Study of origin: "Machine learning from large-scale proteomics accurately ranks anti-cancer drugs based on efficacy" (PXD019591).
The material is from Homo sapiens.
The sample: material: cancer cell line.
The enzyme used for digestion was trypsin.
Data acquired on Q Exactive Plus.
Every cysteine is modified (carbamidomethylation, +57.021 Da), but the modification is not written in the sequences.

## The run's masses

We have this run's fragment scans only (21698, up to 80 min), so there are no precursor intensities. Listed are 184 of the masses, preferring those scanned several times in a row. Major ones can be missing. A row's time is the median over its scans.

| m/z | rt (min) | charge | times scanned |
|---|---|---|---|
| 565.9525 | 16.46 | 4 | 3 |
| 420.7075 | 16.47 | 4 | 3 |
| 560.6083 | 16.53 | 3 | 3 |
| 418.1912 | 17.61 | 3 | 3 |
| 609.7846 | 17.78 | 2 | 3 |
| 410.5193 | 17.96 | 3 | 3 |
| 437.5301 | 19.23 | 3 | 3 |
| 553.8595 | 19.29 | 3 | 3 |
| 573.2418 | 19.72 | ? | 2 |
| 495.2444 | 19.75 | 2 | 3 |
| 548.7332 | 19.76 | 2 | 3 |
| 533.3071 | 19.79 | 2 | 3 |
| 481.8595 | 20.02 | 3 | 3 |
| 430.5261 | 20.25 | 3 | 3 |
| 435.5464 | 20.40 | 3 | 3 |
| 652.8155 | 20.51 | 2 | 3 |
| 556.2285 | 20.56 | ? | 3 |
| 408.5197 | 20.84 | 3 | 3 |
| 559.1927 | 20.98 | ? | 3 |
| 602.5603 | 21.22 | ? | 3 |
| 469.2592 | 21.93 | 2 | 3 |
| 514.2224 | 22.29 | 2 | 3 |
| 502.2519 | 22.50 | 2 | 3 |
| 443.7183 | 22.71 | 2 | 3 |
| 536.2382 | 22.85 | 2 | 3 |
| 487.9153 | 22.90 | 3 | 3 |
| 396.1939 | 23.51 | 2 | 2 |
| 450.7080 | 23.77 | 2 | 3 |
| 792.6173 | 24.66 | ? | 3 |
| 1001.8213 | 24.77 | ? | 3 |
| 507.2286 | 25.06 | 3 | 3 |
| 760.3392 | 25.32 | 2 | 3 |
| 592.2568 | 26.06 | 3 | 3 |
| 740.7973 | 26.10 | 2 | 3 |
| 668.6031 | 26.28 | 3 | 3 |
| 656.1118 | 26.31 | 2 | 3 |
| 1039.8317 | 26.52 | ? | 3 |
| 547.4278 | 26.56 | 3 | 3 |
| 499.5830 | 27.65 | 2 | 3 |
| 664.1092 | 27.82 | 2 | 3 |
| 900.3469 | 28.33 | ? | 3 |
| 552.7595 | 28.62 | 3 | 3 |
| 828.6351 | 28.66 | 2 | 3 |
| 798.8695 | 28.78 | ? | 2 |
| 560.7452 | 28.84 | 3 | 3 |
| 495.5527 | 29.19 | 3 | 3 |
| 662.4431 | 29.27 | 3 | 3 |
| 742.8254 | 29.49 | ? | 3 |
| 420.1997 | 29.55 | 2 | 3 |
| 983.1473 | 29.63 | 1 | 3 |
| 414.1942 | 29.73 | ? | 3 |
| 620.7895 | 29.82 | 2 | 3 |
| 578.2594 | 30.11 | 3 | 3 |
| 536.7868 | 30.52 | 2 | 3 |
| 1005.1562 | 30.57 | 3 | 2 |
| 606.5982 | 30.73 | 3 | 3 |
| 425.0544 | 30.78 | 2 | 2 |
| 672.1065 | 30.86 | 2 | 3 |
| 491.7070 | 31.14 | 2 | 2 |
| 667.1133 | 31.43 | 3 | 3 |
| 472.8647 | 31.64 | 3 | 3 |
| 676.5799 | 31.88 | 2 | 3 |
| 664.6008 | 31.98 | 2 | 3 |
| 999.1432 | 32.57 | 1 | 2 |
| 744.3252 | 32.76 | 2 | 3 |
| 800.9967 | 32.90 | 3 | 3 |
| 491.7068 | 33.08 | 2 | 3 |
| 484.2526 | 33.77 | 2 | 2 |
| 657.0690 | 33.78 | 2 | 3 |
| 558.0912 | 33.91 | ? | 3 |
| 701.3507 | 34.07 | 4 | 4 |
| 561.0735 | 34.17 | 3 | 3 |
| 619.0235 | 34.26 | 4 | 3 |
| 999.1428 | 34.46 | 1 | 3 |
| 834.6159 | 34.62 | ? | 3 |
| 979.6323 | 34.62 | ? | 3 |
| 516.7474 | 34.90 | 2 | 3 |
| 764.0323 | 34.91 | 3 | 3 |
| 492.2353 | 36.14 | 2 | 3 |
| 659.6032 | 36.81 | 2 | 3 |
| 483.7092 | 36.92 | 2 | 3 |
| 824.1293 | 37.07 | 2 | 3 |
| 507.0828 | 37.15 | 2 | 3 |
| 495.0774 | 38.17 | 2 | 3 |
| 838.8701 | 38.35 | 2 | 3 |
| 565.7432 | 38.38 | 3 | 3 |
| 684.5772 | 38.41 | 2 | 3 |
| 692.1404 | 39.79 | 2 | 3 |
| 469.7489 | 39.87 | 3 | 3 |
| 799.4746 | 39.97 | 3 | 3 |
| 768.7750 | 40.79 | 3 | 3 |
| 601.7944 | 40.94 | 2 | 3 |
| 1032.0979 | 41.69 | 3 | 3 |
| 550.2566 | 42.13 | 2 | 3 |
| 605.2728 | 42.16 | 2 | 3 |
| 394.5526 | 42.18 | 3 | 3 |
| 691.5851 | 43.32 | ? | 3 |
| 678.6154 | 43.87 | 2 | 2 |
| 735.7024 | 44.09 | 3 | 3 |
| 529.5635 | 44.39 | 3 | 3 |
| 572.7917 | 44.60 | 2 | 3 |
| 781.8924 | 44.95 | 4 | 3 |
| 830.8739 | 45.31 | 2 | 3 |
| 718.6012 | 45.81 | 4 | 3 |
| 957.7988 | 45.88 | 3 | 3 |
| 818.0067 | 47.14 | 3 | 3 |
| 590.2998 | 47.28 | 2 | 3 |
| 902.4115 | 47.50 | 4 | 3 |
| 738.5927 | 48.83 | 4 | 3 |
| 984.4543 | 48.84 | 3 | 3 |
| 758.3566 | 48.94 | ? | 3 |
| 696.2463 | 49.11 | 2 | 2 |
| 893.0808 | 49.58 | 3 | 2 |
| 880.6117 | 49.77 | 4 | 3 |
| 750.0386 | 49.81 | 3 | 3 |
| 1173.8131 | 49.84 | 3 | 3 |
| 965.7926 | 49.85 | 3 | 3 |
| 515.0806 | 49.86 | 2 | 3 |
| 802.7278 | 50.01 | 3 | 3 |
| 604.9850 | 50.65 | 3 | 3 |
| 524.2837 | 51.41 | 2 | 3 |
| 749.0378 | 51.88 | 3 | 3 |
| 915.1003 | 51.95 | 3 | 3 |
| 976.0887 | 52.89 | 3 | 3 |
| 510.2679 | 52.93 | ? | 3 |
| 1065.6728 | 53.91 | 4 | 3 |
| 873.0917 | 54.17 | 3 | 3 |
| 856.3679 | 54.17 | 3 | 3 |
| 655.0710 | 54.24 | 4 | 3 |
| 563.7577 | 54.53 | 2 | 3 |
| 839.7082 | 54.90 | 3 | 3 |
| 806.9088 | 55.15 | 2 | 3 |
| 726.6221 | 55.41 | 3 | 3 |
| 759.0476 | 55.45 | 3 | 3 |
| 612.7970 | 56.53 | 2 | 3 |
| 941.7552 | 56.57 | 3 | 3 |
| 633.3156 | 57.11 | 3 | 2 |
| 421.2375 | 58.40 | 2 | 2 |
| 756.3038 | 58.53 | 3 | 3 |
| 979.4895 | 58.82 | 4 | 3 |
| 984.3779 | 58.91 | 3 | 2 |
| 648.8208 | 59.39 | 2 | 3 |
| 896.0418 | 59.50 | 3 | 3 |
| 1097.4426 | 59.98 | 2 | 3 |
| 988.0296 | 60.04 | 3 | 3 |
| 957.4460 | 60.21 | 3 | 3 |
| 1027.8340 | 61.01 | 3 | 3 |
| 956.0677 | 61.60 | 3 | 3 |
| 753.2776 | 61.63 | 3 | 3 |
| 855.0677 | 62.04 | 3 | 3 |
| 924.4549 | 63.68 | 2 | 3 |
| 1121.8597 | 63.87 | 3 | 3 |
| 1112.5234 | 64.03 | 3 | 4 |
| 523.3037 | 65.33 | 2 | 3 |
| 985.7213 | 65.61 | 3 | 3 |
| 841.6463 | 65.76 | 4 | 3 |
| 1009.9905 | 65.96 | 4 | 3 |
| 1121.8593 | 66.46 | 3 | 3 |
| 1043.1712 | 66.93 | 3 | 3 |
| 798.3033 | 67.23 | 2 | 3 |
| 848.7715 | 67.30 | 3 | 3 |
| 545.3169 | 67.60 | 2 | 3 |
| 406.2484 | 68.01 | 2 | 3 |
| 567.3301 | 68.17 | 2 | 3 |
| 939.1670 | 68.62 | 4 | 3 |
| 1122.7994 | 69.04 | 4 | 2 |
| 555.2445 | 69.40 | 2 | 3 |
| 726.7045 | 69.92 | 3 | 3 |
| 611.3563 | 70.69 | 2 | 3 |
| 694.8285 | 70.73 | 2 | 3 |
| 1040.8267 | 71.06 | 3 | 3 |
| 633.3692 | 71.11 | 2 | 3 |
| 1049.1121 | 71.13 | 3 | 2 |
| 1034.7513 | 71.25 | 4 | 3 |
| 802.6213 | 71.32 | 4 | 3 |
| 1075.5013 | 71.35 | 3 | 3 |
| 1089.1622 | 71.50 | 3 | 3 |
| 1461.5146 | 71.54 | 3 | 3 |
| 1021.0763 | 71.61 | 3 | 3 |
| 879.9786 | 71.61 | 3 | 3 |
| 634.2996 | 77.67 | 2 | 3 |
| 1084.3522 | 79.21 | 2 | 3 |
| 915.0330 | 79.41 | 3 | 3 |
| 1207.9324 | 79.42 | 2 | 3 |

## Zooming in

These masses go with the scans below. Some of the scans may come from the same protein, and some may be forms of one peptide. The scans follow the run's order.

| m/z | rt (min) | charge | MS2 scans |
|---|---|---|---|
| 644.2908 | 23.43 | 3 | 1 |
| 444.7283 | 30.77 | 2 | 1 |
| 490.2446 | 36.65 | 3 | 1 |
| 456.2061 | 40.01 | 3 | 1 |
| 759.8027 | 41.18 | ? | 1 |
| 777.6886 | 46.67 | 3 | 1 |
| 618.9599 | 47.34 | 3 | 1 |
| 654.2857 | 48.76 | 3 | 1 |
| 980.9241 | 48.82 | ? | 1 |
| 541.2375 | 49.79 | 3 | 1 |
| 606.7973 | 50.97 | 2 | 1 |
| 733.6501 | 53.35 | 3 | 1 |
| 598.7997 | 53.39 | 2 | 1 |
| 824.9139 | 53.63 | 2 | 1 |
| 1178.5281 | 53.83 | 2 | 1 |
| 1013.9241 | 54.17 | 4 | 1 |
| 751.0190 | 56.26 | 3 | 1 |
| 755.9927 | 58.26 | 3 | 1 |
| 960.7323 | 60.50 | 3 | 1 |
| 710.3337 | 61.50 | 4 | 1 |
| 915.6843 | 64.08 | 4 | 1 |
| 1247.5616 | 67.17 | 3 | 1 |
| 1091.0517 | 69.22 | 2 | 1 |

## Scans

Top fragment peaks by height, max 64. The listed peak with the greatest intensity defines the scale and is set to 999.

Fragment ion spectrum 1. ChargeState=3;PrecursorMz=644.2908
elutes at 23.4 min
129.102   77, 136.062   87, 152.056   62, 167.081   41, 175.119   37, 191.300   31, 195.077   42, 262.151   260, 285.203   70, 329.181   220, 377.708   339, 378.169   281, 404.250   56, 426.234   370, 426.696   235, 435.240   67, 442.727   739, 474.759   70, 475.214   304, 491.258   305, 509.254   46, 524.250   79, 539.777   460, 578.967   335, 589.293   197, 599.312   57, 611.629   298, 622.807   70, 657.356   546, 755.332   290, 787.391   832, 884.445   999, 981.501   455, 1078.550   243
Top candidate: RKHS(+79.97)PS(+79.97)PPPPTPTESR
Reliability: high
Other candidates: none close
Peak annotations:
175.12: y1
262.15: y2
285.20: b2
378.17: b6-H3PO4++
404.25: b3-H2O
426.70: b7-H3PO4++
442.73: y8++
475.21: y4-NH3
491.26: y9++
539.78: y10++
589.29: y5
611.63: p-H3PO4+++
622.81: b11-H3PO4++
755.33: b6-H3PO4
787.39: y7
884.45: y8
981.50: y9
1078.55: y10

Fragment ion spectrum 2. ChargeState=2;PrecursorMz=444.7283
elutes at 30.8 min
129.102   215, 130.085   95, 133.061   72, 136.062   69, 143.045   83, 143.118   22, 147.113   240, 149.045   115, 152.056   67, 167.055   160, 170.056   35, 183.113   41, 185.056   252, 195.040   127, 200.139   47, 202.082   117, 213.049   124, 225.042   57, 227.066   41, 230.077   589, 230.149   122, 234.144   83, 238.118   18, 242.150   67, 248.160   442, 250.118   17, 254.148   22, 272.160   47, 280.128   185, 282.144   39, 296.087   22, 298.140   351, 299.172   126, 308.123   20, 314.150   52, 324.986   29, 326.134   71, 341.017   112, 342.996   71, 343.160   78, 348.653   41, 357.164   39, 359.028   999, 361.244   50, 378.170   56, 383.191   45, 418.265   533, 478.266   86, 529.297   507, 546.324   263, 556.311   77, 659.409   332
Top candidate: not identified

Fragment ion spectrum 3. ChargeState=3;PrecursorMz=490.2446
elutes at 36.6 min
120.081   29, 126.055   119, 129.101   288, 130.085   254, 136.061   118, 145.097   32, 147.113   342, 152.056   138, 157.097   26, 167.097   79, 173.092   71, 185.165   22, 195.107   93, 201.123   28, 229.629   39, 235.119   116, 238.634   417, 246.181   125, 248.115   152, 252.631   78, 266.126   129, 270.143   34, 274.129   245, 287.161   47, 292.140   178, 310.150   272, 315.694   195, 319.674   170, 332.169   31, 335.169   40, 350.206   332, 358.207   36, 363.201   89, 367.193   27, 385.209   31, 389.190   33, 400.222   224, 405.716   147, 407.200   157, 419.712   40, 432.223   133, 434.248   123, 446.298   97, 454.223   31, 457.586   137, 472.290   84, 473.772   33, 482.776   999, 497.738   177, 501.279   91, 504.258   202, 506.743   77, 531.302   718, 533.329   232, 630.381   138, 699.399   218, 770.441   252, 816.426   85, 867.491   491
Top candidate: ATHPPPAS(+79.97)PSSLVK
Reliability: high
Other candidates: none close
Peak annotations:
129.10: y1-H2O
130.09: y1-NH3
145.10: a2
147.11: y1
173.09: b2
201.12: SL internal
235.12: HP internal
246.18: y2
252.63: b5++
292.14: b3-H2O
310.15: b3
315.69: y6++
332.17: HPP internal
350.21: y7-H3PO4++
363.20: PPPA internal
385.21: PSSL internal
389.19: b4-H2O
407.20: b4
419.71: b9-H3PO4++
434.25: y9-H3PO4++
446.30: y4
457.59: p-H3PO4+++
482.78: y10-H3PO4++
504.26: b5
506.74: b11-H3PO4++
531.30: y11-H3PO4++
533.33: y5
630.38: y6
699.40: y7-H3PO4
770.44: y8-H3PO4
867.49: y9-H3PO4

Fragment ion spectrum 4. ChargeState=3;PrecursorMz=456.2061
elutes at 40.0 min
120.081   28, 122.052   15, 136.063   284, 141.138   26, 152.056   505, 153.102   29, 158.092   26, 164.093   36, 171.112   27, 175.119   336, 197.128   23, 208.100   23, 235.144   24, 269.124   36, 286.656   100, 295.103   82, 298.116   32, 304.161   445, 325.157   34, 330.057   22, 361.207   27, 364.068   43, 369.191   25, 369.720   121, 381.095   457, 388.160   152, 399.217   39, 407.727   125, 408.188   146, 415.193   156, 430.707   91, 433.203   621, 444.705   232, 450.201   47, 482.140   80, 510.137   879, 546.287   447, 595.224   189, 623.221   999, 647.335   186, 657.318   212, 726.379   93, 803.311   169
Top candidate: Y(+79.97)HELPTLEER
Reliability: high
Other candidates: none close
Peak annotations:
158.09: y1-NH3
175.12: y1
208.10: y3-H2O++
304.16: y2
381.10: b2
415.19: y3-H2O
433.20: y3
450.20: p-H2O+++
482.14: a3
510.14: b3
546.29: y4
595.22: a4
623.22: b4
647.34: y5
726.38: y6-H2O
803.31: b6-H2O

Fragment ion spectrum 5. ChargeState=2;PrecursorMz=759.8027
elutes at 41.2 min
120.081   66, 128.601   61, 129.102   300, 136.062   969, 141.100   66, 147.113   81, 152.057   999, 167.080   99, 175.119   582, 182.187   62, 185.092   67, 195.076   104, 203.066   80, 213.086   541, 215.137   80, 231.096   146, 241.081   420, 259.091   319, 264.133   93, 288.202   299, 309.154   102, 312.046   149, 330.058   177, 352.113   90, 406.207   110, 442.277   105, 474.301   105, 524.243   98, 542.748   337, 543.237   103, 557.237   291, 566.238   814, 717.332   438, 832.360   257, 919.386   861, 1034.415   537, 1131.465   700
Top candidate: EEEPDSDY(+79.97)SVIR
Reliability: high
Other candidates: none close
Peak annotations:
175.12: y1
185.09: PD-CO internal
203.07: DS internal
213.09: PD internal
231.10: a2
241.08: b2-H2O
259.09: b2
288.20: y2
474.30: y4
557.24: y9-H2O++
566.24: y9++
717.33: y5
832.36: y6
919.39: y7
1034.42: y8
1131.47: y9

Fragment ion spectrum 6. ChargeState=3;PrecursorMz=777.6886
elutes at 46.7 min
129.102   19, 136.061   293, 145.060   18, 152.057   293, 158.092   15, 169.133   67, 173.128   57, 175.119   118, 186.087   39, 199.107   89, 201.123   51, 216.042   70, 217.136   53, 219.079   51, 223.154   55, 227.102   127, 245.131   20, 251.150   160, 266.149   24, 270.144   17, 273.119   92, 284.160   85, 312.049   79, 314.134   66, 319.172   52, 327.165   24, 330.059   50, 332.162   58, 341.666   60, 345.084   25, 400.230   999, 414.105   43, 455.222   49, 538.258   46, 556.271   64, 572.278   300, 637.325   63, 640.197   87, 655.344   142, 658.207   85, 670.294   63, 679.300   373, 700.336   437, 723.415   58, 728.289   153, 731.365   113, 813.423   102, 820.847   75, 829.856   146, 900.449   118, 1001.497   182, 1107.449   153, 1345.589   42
Top candidate: SGQSLTVPESTY(+79.97)TSIQGDPQR
Reliability: medium
Other candidates: SGQSLTVPES(+79.97)TYTSIQGDPQR (very low); SGQSLTVPEST(+79.97)YTSIQGDPQR (very low)
The fragments leave the site open.
Peak annotations under the best match:
145.06: b2
158.09: y1-NH3
173.13: SL-CO internal
175.12: y1
186.09: GQ internal
199.11: PE-CO internal
201.12: SL internal
216.04: imm. Y(ph)
227.10: PE internal
273.12: b3
314.13: PES internal
341.67: y6-H2O++
345.08: TY(+79.97) internal
400.23: y3
455.22: b5-H2O
556.27: b6-H2O
572.28: y5
655.34: b7-H2O
658.21: PESTY(+79.97) internal
700.34: y6
813.42: y7
820.85: y14-H2O++
829.86: y14++
900.45: y8
1001.50: y9

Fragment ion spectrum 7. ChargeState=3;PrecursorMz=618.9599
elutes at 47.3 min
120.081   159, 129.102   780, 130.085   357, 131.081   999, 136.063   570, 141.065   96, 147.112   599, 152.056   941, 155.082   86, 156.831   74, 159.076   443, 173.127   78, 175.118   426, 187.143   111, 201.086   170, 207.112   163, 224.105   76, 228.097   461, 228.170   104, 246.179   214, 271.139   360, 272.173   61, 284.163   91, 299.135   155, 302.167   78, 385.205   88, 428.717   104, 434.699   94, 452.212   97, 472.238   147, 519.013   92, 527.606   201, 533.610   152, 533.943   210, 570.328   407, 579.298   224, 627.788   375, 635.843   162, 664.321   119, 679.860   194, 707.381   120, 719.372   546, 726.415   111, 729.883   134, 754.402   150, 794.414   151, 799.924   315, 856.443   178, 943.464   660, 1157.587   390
Top candidate: SAS(+79.97)ATSLTLSHCVDVVK
Reliability: fairly high
Other candidates: none close
Peak annotations:
129.10: y1-H2O
130.09: y1-NH3
131.08: a2
141.07: b2-H2O
147.11: y1
159.08: b2
173.13: y3++
228.10: b3-H3PO4
228.17: y2-H2O
246.18: y2
299.14: b4-H3PO4
302.17: TSL internal
428.72: y7++
472.24: y8++
579.30: y10++
635.84: y11++
719.37: y6
729.88: y13++
799.92: y15-H3PO4++
856.44: y7
943.46: y8
1157.59: y10

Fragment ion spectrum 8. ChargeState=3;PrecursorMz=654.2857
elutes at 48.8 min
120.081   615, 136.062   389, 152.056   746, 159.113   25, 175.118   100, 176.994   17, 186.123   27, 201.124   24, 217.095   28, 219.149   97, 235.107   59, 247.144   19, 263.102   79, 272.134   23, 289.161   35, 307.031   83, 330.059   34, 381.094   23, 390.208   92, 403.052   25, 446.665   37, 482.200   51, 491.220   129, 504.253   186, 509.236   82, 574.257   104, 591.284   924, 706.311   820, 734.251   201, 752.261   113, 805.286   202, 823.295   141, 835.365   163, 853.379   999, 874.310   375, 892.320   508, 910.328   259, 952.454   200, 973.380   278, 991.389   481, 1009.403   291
Top candidate: EELHY(+79.97)ASVVFDSNTNR
Reliability: high
Other candidates: none close
Peak annotations:
120.08: imm. F
175.12: y1
219.15: VF-CO internal
235.11: FD-CO internal
247.14: VF internal
263.10: FD internal
272.13: y2-NH3
289.16: y2
381.09: HY(+79.97) internal
390.21: y3
446.67: b7-H2O++
491.22: b4-H2O
504.25: y4
509.24: b4
574.26: y5-NH3
591.28: y5
706.31: y6
734.25: b5-H2O
752.26: b5
805.29: b6-H2O
823.30: b6
835.37: y7-H2O
853.38: y7
892.32: b7-H2O
910.33: b7
952.45: y8
991.39: b8-H2O
1009.40: b8

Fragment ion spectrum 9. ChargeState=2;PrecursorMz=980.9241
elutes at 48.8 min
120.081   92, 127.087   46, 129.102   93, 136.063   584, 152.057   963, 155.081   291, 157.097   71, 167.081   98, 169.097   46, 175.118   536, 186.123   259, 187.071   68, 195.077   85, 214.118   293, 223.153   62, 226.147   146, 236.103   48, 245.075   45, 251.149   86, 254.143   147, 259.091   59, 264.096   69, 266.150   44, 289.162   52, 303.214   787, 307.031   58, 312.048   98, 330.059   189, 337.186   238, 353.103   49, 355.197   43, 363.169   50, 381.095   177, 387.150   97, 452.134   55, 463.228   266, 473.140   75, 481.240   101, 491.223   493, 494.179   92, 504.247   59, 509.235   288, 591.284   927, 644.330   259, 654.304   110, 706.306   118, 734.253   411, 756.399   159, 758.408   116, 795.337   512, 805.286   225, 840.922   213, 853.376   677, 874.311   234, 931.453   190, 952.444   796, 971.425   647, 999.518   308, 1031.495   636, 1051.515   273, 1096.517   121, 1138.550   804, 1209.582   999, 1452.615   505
Same neutral mass as scan 8, in a different charge state and at about the same time. The peaks in common include that scan's b4, y1, y2, y4, y5, y6, y7 and y8.
Top candidate: EELHY(+79.97)ASVVFDSNTNR
Reliability: high
Other candidates: none close
Peak annotations:
120.08: imm. F
175.12: y1
223.15: LH-CO internal
251.15: LH internal
259.09: b2
289.16: y2
353.10: HY(+79.97)-CO internal
381.10: HY(+79.97) internal
452.13: HY(+79.97)A internal
481.24: a4
491.22: b4-H2O
494.18: LHY(+79.97) internal
504.25: y4
509.24: b4
591.28: y5
706.31: y6
734.25: b5-H2O
795.34: y13++
805.29: b6-H2O
853.38: y7
952.44: y8
1051.52: y9
1138.55: y10
1209.58: y11
1452.62: y12

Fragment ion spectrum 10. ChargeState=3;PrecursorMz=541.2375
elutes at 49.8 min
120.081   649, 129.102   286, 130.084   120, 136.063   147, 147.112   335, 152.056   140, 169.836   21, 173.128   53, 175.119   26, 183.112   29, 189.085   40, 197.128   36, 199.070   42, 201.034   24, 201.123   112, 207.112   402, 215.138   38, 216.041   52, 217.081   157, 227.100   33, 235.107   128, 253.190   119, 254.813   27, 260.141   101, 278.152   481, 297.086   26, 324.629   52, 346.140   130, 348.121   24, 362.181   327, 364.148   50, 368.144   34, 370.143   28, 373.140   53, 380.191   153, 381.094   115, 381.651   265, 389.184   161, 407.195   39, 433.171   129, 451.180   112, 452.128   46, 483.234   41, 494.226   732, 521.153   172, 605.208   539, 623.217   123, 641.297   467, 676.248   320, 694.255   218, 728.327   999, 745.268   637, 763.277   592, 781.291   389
Top candidate: ELHY(+79.97)ASLSFSEMK
Reliability: high
Other candidates: none close
Peak annotations:
120.08: imm. F
129.10: y1-H2O
130.08: y1-NH3
147.11: y1
173.13: SL-CO internal
183.11: SL-H2O internal
189.09: SE-CO internal
199.07: SE-H2O internal
201.12: SL internal
207.11: SF-CO internal
215.14: a2
216.04: imm. Y(ph)
217.08: SE internal
235.11: SF internal
260.14: y2-H2O
278.15: y2
346.14: FSE-H2O internal
348.12: SEM internal
362.18: b3-H2O
364.15: FSE internal
380.19: b3
381.09: HY(+79.97) internal
389.18: y3-H2O
407.20: y3
451.18: SFSE internal
452.13: HY(+79.97)A internal
494.23: y4
605.21: b4-H2O
623.22: b4
641.30: y5
676.25: b5-H2O
694.26: b5
728.33: y6
763.28: b6-H2O
781.29: b6

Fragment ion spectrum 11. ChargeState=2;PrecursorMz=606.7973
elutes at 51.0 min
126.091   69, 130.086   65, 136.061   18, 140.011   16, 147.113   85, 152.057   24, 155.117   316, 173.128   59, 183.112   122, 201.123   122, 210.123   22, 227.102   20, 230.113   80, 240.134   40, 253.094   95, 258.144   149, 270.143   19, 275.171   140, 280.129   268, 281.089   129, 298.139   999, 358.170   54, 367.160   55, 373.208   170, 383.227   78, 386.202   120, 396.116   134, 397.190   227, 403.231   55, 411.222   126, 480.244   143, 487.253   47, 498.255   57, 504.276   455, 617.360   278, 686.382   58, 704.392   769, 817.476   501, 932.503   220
Top candidate: S(+79.97)LDLSITQQK
Reliability: high
Other candidates: none close
Peak annotations:
130.09: y1-NH3
140.01: a1
147.11: y1
173.13: LS-CO internal
183.11: b2-H3PO4
201.12: LS internal
230.11: TQ internal
253.09: a2
258.14: y2-NH3
275.17: y2
281.09: b2
298.14: b3-H3PO4
358.17: TQQ internal
386.20: y3-NH3
396.12: b3
403.23: y3
411.22: b4-H3PO4
487.25: y4-NH3
498.26: b5-H3PO4
504.28: y4
617.36: y5
686.38: y6-H2O
704.39: y6
817.48: y7
932.50: y8

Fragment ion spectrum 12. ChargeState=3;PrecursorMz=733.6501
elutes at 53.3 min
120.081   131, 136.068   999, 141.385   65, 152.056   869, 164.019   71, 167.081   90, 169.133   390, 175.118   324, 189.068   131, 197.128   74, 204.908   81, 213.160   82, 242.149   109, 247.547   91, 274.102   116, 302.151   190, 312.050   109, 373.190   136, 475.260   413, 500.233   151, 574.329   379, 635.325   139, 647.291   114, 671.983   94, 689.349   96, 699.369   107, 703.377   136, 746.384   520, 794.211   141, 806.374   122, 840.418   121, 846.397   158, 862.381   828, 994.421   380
Top candidate: PVSTDFAQYNS(+79.97)YGDVSGGVR
Reliability: low
Other candidates: PVSTDFAQY(+79.97)NSYGDVSGGVR (very low); PVSTDFAQYNSY(+79.97)GDVSGGVR (very low)
The fragments leave the site open.
Peak annotations under the best match:
120.08: imm. F
169.13: a2
175.12: y1
197.13: b2
475.26: y5
500.23: b5
574.33: y6
689.35: y7
746.38: y8
846.40: b8

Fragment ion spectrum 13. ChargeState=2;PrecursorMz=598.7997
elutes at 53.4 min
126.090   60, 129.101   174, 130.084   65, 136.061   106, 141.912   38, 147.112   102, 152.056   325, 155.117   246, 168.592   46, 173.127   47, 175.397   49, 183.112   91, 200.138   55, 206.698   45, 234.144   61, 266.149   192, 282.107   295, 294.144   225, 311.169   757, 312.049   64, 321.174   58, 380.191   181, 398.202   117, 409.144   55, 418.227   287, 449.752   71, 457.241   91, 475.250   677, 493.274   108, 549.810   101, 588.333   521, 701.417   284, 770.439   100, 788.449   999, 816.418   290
Top candidate: S(+79.97)LQSLLGPSSK
Reliability: high
Other candidates: none close
Peak annotations:
129.10: y1-H2O
130.08: y1-NH3
147.11: y1
183.11: b2-H3PO4
234.14: y2
311.17: b3-H3PO4
321.17: y3
398.20: b4-H3PO4
409.14: b3
418.23: y4
449.75: y9-H2O++
457.24: y5-H2O
475.25: y5
549.81: p-H3PO4++
588.33: y6
701.42: y7
770.44: y8-H2O
788.45: y8

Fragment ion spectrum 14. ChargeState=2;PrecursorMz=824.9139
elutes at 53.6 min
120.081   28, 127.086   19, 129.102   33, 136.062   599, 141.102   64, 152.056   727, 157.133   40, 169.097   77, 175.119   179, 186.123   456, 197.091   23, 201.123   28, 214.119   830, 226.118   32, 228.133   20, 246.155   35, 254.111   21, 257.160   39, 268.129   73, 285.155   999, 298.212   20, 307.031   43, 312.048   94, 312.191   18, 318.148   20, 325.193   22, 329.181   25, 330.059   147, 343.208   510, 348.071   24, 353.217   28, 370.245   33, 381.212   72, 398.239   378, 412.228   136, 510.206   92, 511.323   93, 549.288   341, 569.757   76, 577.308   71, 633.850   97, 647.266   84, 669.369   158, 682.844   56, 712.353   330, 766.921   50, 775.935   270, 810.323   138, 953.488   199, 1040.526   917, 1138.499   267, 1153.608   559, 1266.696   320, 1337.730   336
Top candidate: NVALLSQLYHS(+79.97)PAR
Reliability: high
Other candidates: none close
Peak annotations:
141.10: PA-CO internal
169.10: PA internal
175.12: y1
186.12: a2
197.09: b2-NH3
201.12: LS internal
214.12: b2
246.16: y2
257.16: a3
268.13: b3-NH3
285.16: b3
298.21: ALL internal
329.18: LSQ internal
343.21: y3
370.25: a4
381.21: b4-NH3
398.24: b4
412.23: y4-H3PO4
510.21: y4
511.32: b5
549.29: y5-H3PO4
569.76: y9++
577.31: y10-H3PO4++
633.85: y11-H3PO4++
647.27: y5
669.37: y12-H3PO4++
682.84: y11++
712.35: y6-H3PO4
810.32: y6
953.49: y8-H3PO4
1040.53: y9-H3PO4
1138.50: y9
1153.61: y10-H3PO4
1266.70: y11-H3PO4
1337.73: y12-H3PO4

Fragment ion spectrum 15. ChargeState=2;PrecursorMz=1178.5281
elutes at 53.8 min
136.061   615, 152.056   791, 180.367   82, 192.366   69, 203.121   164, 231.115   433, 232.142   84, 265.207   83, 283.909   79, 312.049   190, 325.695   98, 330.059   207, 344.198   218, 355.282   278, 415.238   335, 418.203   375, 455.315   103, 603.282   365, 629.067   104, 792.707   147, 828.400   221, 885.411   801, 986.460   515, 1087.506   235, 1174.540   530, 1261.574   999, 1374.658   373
Top candidate: MVLAVS(+79.97)DGELSSTTGPQGQGEGR
Reliability: high
Other candidates: none close
Peak annotations:
203.12: a2
231.12: b2
232.14: y2
344.20: b3
415.24: b4
418.20: y4
603.28: y6
828.40: y8
885.41: y9
986.46: y10
1087.51: y11
1174.54: y12
1261.57: y13
1374.66: y14

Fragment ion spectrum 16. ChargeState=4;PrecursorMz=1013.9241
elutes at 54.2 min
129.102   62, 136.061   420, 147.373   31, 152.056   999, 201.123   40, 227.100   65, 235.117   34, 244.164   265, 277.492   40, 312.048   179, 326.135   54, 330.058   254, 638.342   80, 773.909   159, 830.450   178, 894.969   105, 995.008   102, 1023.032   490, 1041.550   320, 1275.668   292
Top candidate: EVDS(+79.97)S(+79.97)EDDTEEGPENSQGAQELSLAPHPEVSQSVAPK
Reliability: very low
Other candidates: EVDSS(+79.97)EDDT(+79.97)EEGPENSQGAQELSLAPHPEVSQSVAPK (very low); EVDSS(+79.97)EDDTEEGPENS(+79.97)QGAQELSLAPHPEVSQSVAPK (very low); EVDS(+79.97)SEDDT(+79.97)EEGPENSQGAQELSLAPHPEVSQSVAPK (very low)
The fragments leave the site open.
Peak annotations under the best match:
129.10: y1-H2O
201.12: a2
227.10: PE internal
235.12: PH internal
244.16: y2
326.14: b3-H2O
638.34: y12++
773.91: y15++
830.45: y16++
894.97: y17++
1023.03: y20++
1041.55: y10
1275.67: y12

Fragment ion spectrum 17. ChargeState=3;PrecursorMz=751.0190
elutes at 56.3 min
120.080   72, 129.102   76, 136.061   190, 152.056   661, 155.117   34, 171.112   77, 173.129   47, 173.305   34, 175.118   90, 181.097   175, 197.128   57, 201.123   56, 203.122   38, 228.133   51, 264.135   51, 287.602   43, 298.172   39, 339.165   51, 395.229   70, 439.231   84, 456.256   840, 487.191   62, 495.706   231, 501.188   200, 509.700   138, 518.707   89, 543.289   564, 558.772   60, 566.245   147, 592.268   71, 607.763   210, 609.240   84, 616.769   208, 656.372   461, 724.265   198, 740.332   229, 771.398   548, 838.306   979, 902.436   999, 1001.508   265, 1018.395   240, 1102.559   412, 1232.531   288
Top candidate: RGS(+79.97)DIDNPTLTVMDISPPSR
Reliability: high
Other candidates: none close
Peak annotations:
173.13: TV-CO internal
175.12: y1
201.12: TV internal
395.23: ISPP internal
439.23: y4-NH3
456.26: y4
509.70: b9-H2O++
518.71: b9++
543.29: y5
566.25: b10-H2O++
609.24: b5
616.77: b11-H2O++
656.37: y6
724.27: b6
740.33: b7-H3PO4
771.40: y7
838.31: b7
902.44: y8
1001.51: y9
1018.40: b9-H2O
1102.56: y10
1232.53: b11-H2O

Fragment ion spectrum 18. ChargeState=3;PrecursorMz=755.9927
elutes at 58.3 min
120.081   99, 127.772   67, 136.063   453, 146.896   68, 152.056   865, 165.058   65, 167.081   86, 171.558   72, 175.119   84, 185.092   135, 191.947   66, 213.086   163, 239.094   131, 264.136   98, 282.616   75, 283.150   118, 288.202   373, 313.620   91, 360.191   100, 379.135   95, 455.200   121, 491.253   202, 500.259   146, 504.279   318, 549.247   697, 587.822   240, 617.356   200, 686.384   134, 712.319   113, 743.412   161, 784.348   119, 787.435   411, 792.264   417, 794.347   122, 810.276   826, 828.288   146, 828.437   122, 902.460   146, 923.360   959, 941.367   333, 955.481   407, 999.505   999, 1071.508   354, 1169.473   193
Top candidate: RGS(+79.97)GDTSSLIDPDTS(+79.97)LSELR
Reliability: fairly high
Other candidates: none close
Peak annotations:
175.12: y1
185.09: DP-CO internal
213.09: DP internal
283.15: b3-H3PO4
288.20: y2
455.20: b5-H3PO4
500.26: y9-H3PO4++
504.28: y4
549.25: y9++
617.36: y5
686.38: y6-H3PO4
784.35: y6
787.44: y7-H3PO4
810.28: b8-H2O
828.29: b8
902.46: y8-H3PO4
923.36: b9-H2O
941.37: b9
999.51: y9-H3PO4
1071.51: b11-H3PO4
1169.47: b11

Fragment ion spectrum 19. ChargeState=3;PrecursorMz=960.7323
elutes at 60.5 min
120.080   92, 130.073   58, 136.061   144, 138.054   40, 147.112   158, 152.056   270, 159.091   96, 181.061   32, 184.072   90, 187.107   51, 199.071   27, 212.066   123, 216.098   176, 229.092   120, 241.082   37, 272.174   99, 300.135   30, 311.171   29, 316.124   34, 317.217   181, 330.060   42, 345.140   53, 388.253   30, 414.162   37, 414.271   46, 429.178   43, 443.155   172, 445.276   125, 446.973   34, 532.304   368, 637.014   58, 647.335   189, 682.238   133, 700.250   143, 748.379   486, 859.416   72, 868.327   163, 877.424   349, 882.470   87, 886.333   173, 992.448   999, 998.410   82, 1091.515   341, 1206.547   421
Top candidate: NNSDGGTAWIS(+79.97)QESFDVDETDSGAGLK
Reliability: medium
Other candidates: NNSDGGTAWISQES(+79.97)FDVDETDSGAGLK (very low)
The fragments leave the site open.
Peak annotations under the best match:
120.08: imm. F
147.11: y1
159.09: imm. W
212.07: b2-NH3
216.10: GGT internal
229.09: b2
316.12: b3
317.22: y3
345.14: QES internal
388.25: y4
445.28: y5
532.30: y6
647.34: y7
700.25: b8-NH3
748.38: y8
859.42: y9-H2O
877.42: y9
886.33: b9-NH3
992.45: y10
1091.52: y11
1206.55: y12

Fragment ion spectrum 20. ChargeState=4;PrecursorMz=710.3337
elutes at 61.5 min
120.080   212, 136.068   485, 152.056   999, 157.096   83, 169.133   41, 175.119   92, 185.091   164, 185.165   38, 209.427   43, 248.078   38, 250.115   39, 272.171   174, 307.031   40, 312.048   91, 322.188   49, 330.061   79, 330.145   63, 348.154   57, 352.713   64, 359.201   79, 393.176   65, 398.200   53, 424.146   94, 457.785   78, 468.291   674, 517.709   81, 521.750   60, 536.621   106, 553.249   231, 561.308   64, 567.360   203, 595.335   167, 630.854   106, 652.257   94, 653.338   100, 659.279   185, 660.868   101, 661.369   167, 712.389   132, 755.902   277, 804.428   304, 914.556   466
Top candidate: ISYT(+79.97)PPES(+79.97)PVPSYASSTPLHVPVPR
Reliability: low
Other candidates: IS(+79.97)YTPPES(+79.97)PVPSYASSTPLHVPVPR (very low); IS(+79.97)YT(+79.97)PPESPVPSYASSTPLHVPVPR (very low)
The fragments leave the site open.
Peak annotations under the best match:
157.10: PS-CO internal
175.12: y1
185.09: PS internal
272.17: y2
330.15: PSY-H2O internal
348.15: PSY internal
352.71: y6++
457.79: y8++
468.29: y4
536.62: y15+++
567.36: y5
595.34: y11++
630.85: y12++
712.39: y13++
755.90: y14++
804.43: y15++
914.56: y8

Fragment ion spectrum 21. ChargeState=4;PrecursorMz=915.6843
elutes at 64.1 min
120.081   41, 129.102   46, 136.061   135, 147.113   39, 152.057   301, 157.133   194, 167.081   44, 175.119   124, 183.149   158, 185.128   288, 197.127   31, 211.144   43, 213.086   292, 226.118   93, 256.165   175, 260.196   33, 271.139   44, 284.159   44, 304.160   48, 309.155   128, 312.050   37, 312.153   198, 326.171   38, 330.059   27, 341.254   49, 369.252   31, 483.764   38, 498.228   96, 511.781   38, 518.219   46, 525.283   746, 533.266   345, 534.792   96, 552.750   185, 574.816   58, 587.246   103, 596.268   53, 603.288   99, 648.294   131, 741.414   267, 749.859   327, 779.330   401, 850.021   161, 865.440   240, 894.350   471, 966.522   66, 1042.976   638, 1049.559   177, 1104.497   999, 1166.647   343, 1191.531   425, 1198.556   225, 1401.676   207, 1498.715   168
Top candidate: LAALKDEPQTVPDVPSFGES(+79.97)PPLSPIDMDTQER
Reliability: medium
Other candidates: LAALKDEPQTVPDVPS(+79.97)FGESPPLSPIDMDTQER (very low)
The fragments leave the site open.
Peak annotations under the best match:
120.08: imm. F
157.13: a2
175.12: y1
183.15: PL-CO internal
185.13: b2
197.13: VP internal
211.14: PL internal
213.09: PD internal
226.12: PQ internal
256.17: b3
284.16: VPS internal
304.16: y2
312.15: VPD internal
326.17: PID internal
341.25: a4
369.25: b4
483.76: b9++
518.22: PSFGE internal
525.28: b10-H2O++
533.27: y4
552.75: y9++
574.82: b11-H2O++
596.27: y10++
648.29: y5
741.41: b7
749.86: y13++
779.33: y6
894.35: y7
966.52: b9
1042.98: y19-H3PO4++
1049.56: b10-H2O
1104.50: y9
1166.65: b11
1191.53: y10
1198.56: y22-H3PO4++
1401.68: y12
1498.72: y13

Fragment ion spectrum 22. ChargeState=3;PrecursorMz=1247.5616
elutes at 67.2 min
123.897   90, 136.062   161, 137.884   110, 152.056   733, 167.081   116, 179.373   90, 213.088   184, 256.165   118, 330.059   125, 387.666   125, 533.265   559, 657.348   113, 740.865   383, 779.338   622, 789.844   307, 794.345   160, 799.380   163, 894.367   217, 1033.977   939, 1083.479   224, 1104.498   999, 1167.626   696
Top candidate: LAALKDEPQT(+79.97)VPDVPSFGESPPLS(+79.97)PIDMDTQER selected as M+1
Reliability: very low
Other candidates: LAALKDEPQTVPDVPSFGES(+79.97)PPLS(+79.97)PIDMDTQER selected as M+1 (very low); LAALKDEPQ(+0.98)T(+79.97)VPDVPSFGESPPLS(+79.97)PIDMDTQER (very low); LAALKDEPQTVPDVPS(+79.97)FGESPPLS(+79.97)PIDMDTQER selected as M+1 (very low)
Peak annotations under the best match:
213.09: PD internal
256.17: b3
533.27: y4
740.87: y13-H3PO4++
779.34: y6
789.84: y13++
894.37: y7
1083.48: y19-NH3++
1104.50: y9

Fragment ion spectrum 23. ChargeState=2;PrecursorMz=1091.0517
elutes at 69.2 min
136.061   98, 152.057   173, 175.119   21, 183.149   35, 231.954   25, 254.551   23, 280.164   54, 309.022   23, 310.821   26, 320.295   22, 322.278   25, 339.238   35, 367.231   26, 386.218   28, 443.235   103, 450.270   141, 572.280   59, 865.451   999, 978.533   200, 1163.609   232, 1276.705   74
Top candidate: S(+79.97)LPLGVEELGQLPPVEGPGGR
Reliability: high
Other candidates: none close
Peak annotations:
175.12: y1
280.16: b3-H3PO4
367.23: PLGV internal
386.22: y4
443.24: y5
450.27: b5-H3PO4
572.28: y6
865.45: y9
978.53: y10
1163.61: y12
1276.71: y13

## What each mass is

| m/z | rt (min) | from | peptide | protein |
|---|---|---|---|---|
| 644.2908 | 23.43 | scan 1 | RKHS(+79.97)PS(+79.97)PPPPTPTESR | SMARCC1 |
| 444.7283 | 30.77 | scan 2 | no label | - |
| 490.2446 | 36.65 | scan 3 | ATHPPPAS(+79.97)PSSLVK | RGS14 |
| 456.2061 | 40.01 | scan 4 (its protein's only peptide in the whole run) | Y(+79.97)HELPTLEER | NECTIN2 (rests on one peptide) |
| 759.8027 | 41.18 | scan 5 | EEEPDSDY(+79.97)SVIR | CD300A |
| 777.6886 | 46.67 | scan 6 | SGQSLTVPESTY(+79.97)TSIQGDPQR (site uncertain) | PAG1 |
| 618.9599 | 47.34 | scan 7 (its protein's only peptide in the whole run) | SAS(+79.97)ATSLTLSHCVDVVK | ATG16L2 (rests on one peptide) |
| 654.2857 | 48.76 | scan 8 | EELHY(+79.97)ASVVFDSNTNR | CD300A |
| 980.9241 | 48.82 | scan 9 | EELHY(+79.97)ASVVFDSNTNR | CD300A |
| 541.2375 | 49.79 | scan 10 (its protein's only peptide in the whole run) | ELHY(+79.97)ASLSFSEMK | SIGLEC5 (rests on one peptide) |
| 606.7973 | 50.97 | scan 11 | S(+79.97)LDLSITQQK | TESPA1 |
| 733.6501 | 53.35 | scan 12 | PVSTDFAQYNS(+79.97)YGDVSGGVR (site uncertain) | ABLIM1 |
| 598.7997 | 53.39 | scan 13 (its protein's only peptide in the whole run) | S(+79.97)LQSLLGPSSK | CORO7 (rests on one peptide) |
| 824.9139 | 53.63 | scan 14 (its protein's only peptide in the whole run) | NVALLSQLYHS(+79.97)PAR | ELAVL1 (rests on one peptide) |
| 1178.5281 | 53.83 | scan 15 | MVLAVS(+79.97)DGELSSTTGPQGQGEGR | RGS14 |
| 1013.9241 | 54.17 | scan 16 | EVDS(+79.97)S(+79.97)EDDTEEGPENSQGAQELSLAPHPEVSQSVAPK (only a guess) | MAST2, if the peptide is right |
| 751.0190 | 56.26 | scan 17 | RGS(+79.97)DIDNPTLTVMDISPPSR | MAP3K2 |
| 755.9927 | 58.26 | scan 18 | RGS(+79.97)GDTSSLIDPDTS(+79.97)LSELR | LRRFIP2 |
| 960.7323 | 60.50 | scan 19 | NNSDGGTAWIS(+79.97)QESFDVDETDSGAGLK (site uncertain) | DFFA |
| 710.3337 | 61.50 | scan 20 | ISYT(+79.97)PPES(+79.97)PVPSYASSTPLHVPVPR (only a guess) | ETV6, if the peptide is right |
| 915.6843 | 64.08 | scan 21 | LAALKDEPQTVPDVPSFGES(+79.97)PPLSPIDMDTQER (site uncertain) | JUND |
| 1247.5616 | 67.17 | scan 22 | LAALKDEPQT(+79.97)VPDVPSFGESPPLS(+79.97)PIDMDTQER selected as M+1 (only a guess) | JUND, if the peptide is right |
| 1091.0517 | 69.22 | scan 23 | S(+79.97)LPLGVEELGQLPPVEGPGGR | RGS14 |

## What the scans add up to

- Scans 3, 15 and 23: 3 peptides of Regulator of G-protein signaling 14 (RGS14, O43566). These scans cover residues 15-37, 218-238 and 471-484 of its 566 residues.
- Scans 5, 8 and 9: 2 peptides of CMRF35-like molecule 8 (CD300A, Q9UGN4). These scans cover residues 263-278 and 286-297 of its 299 residues.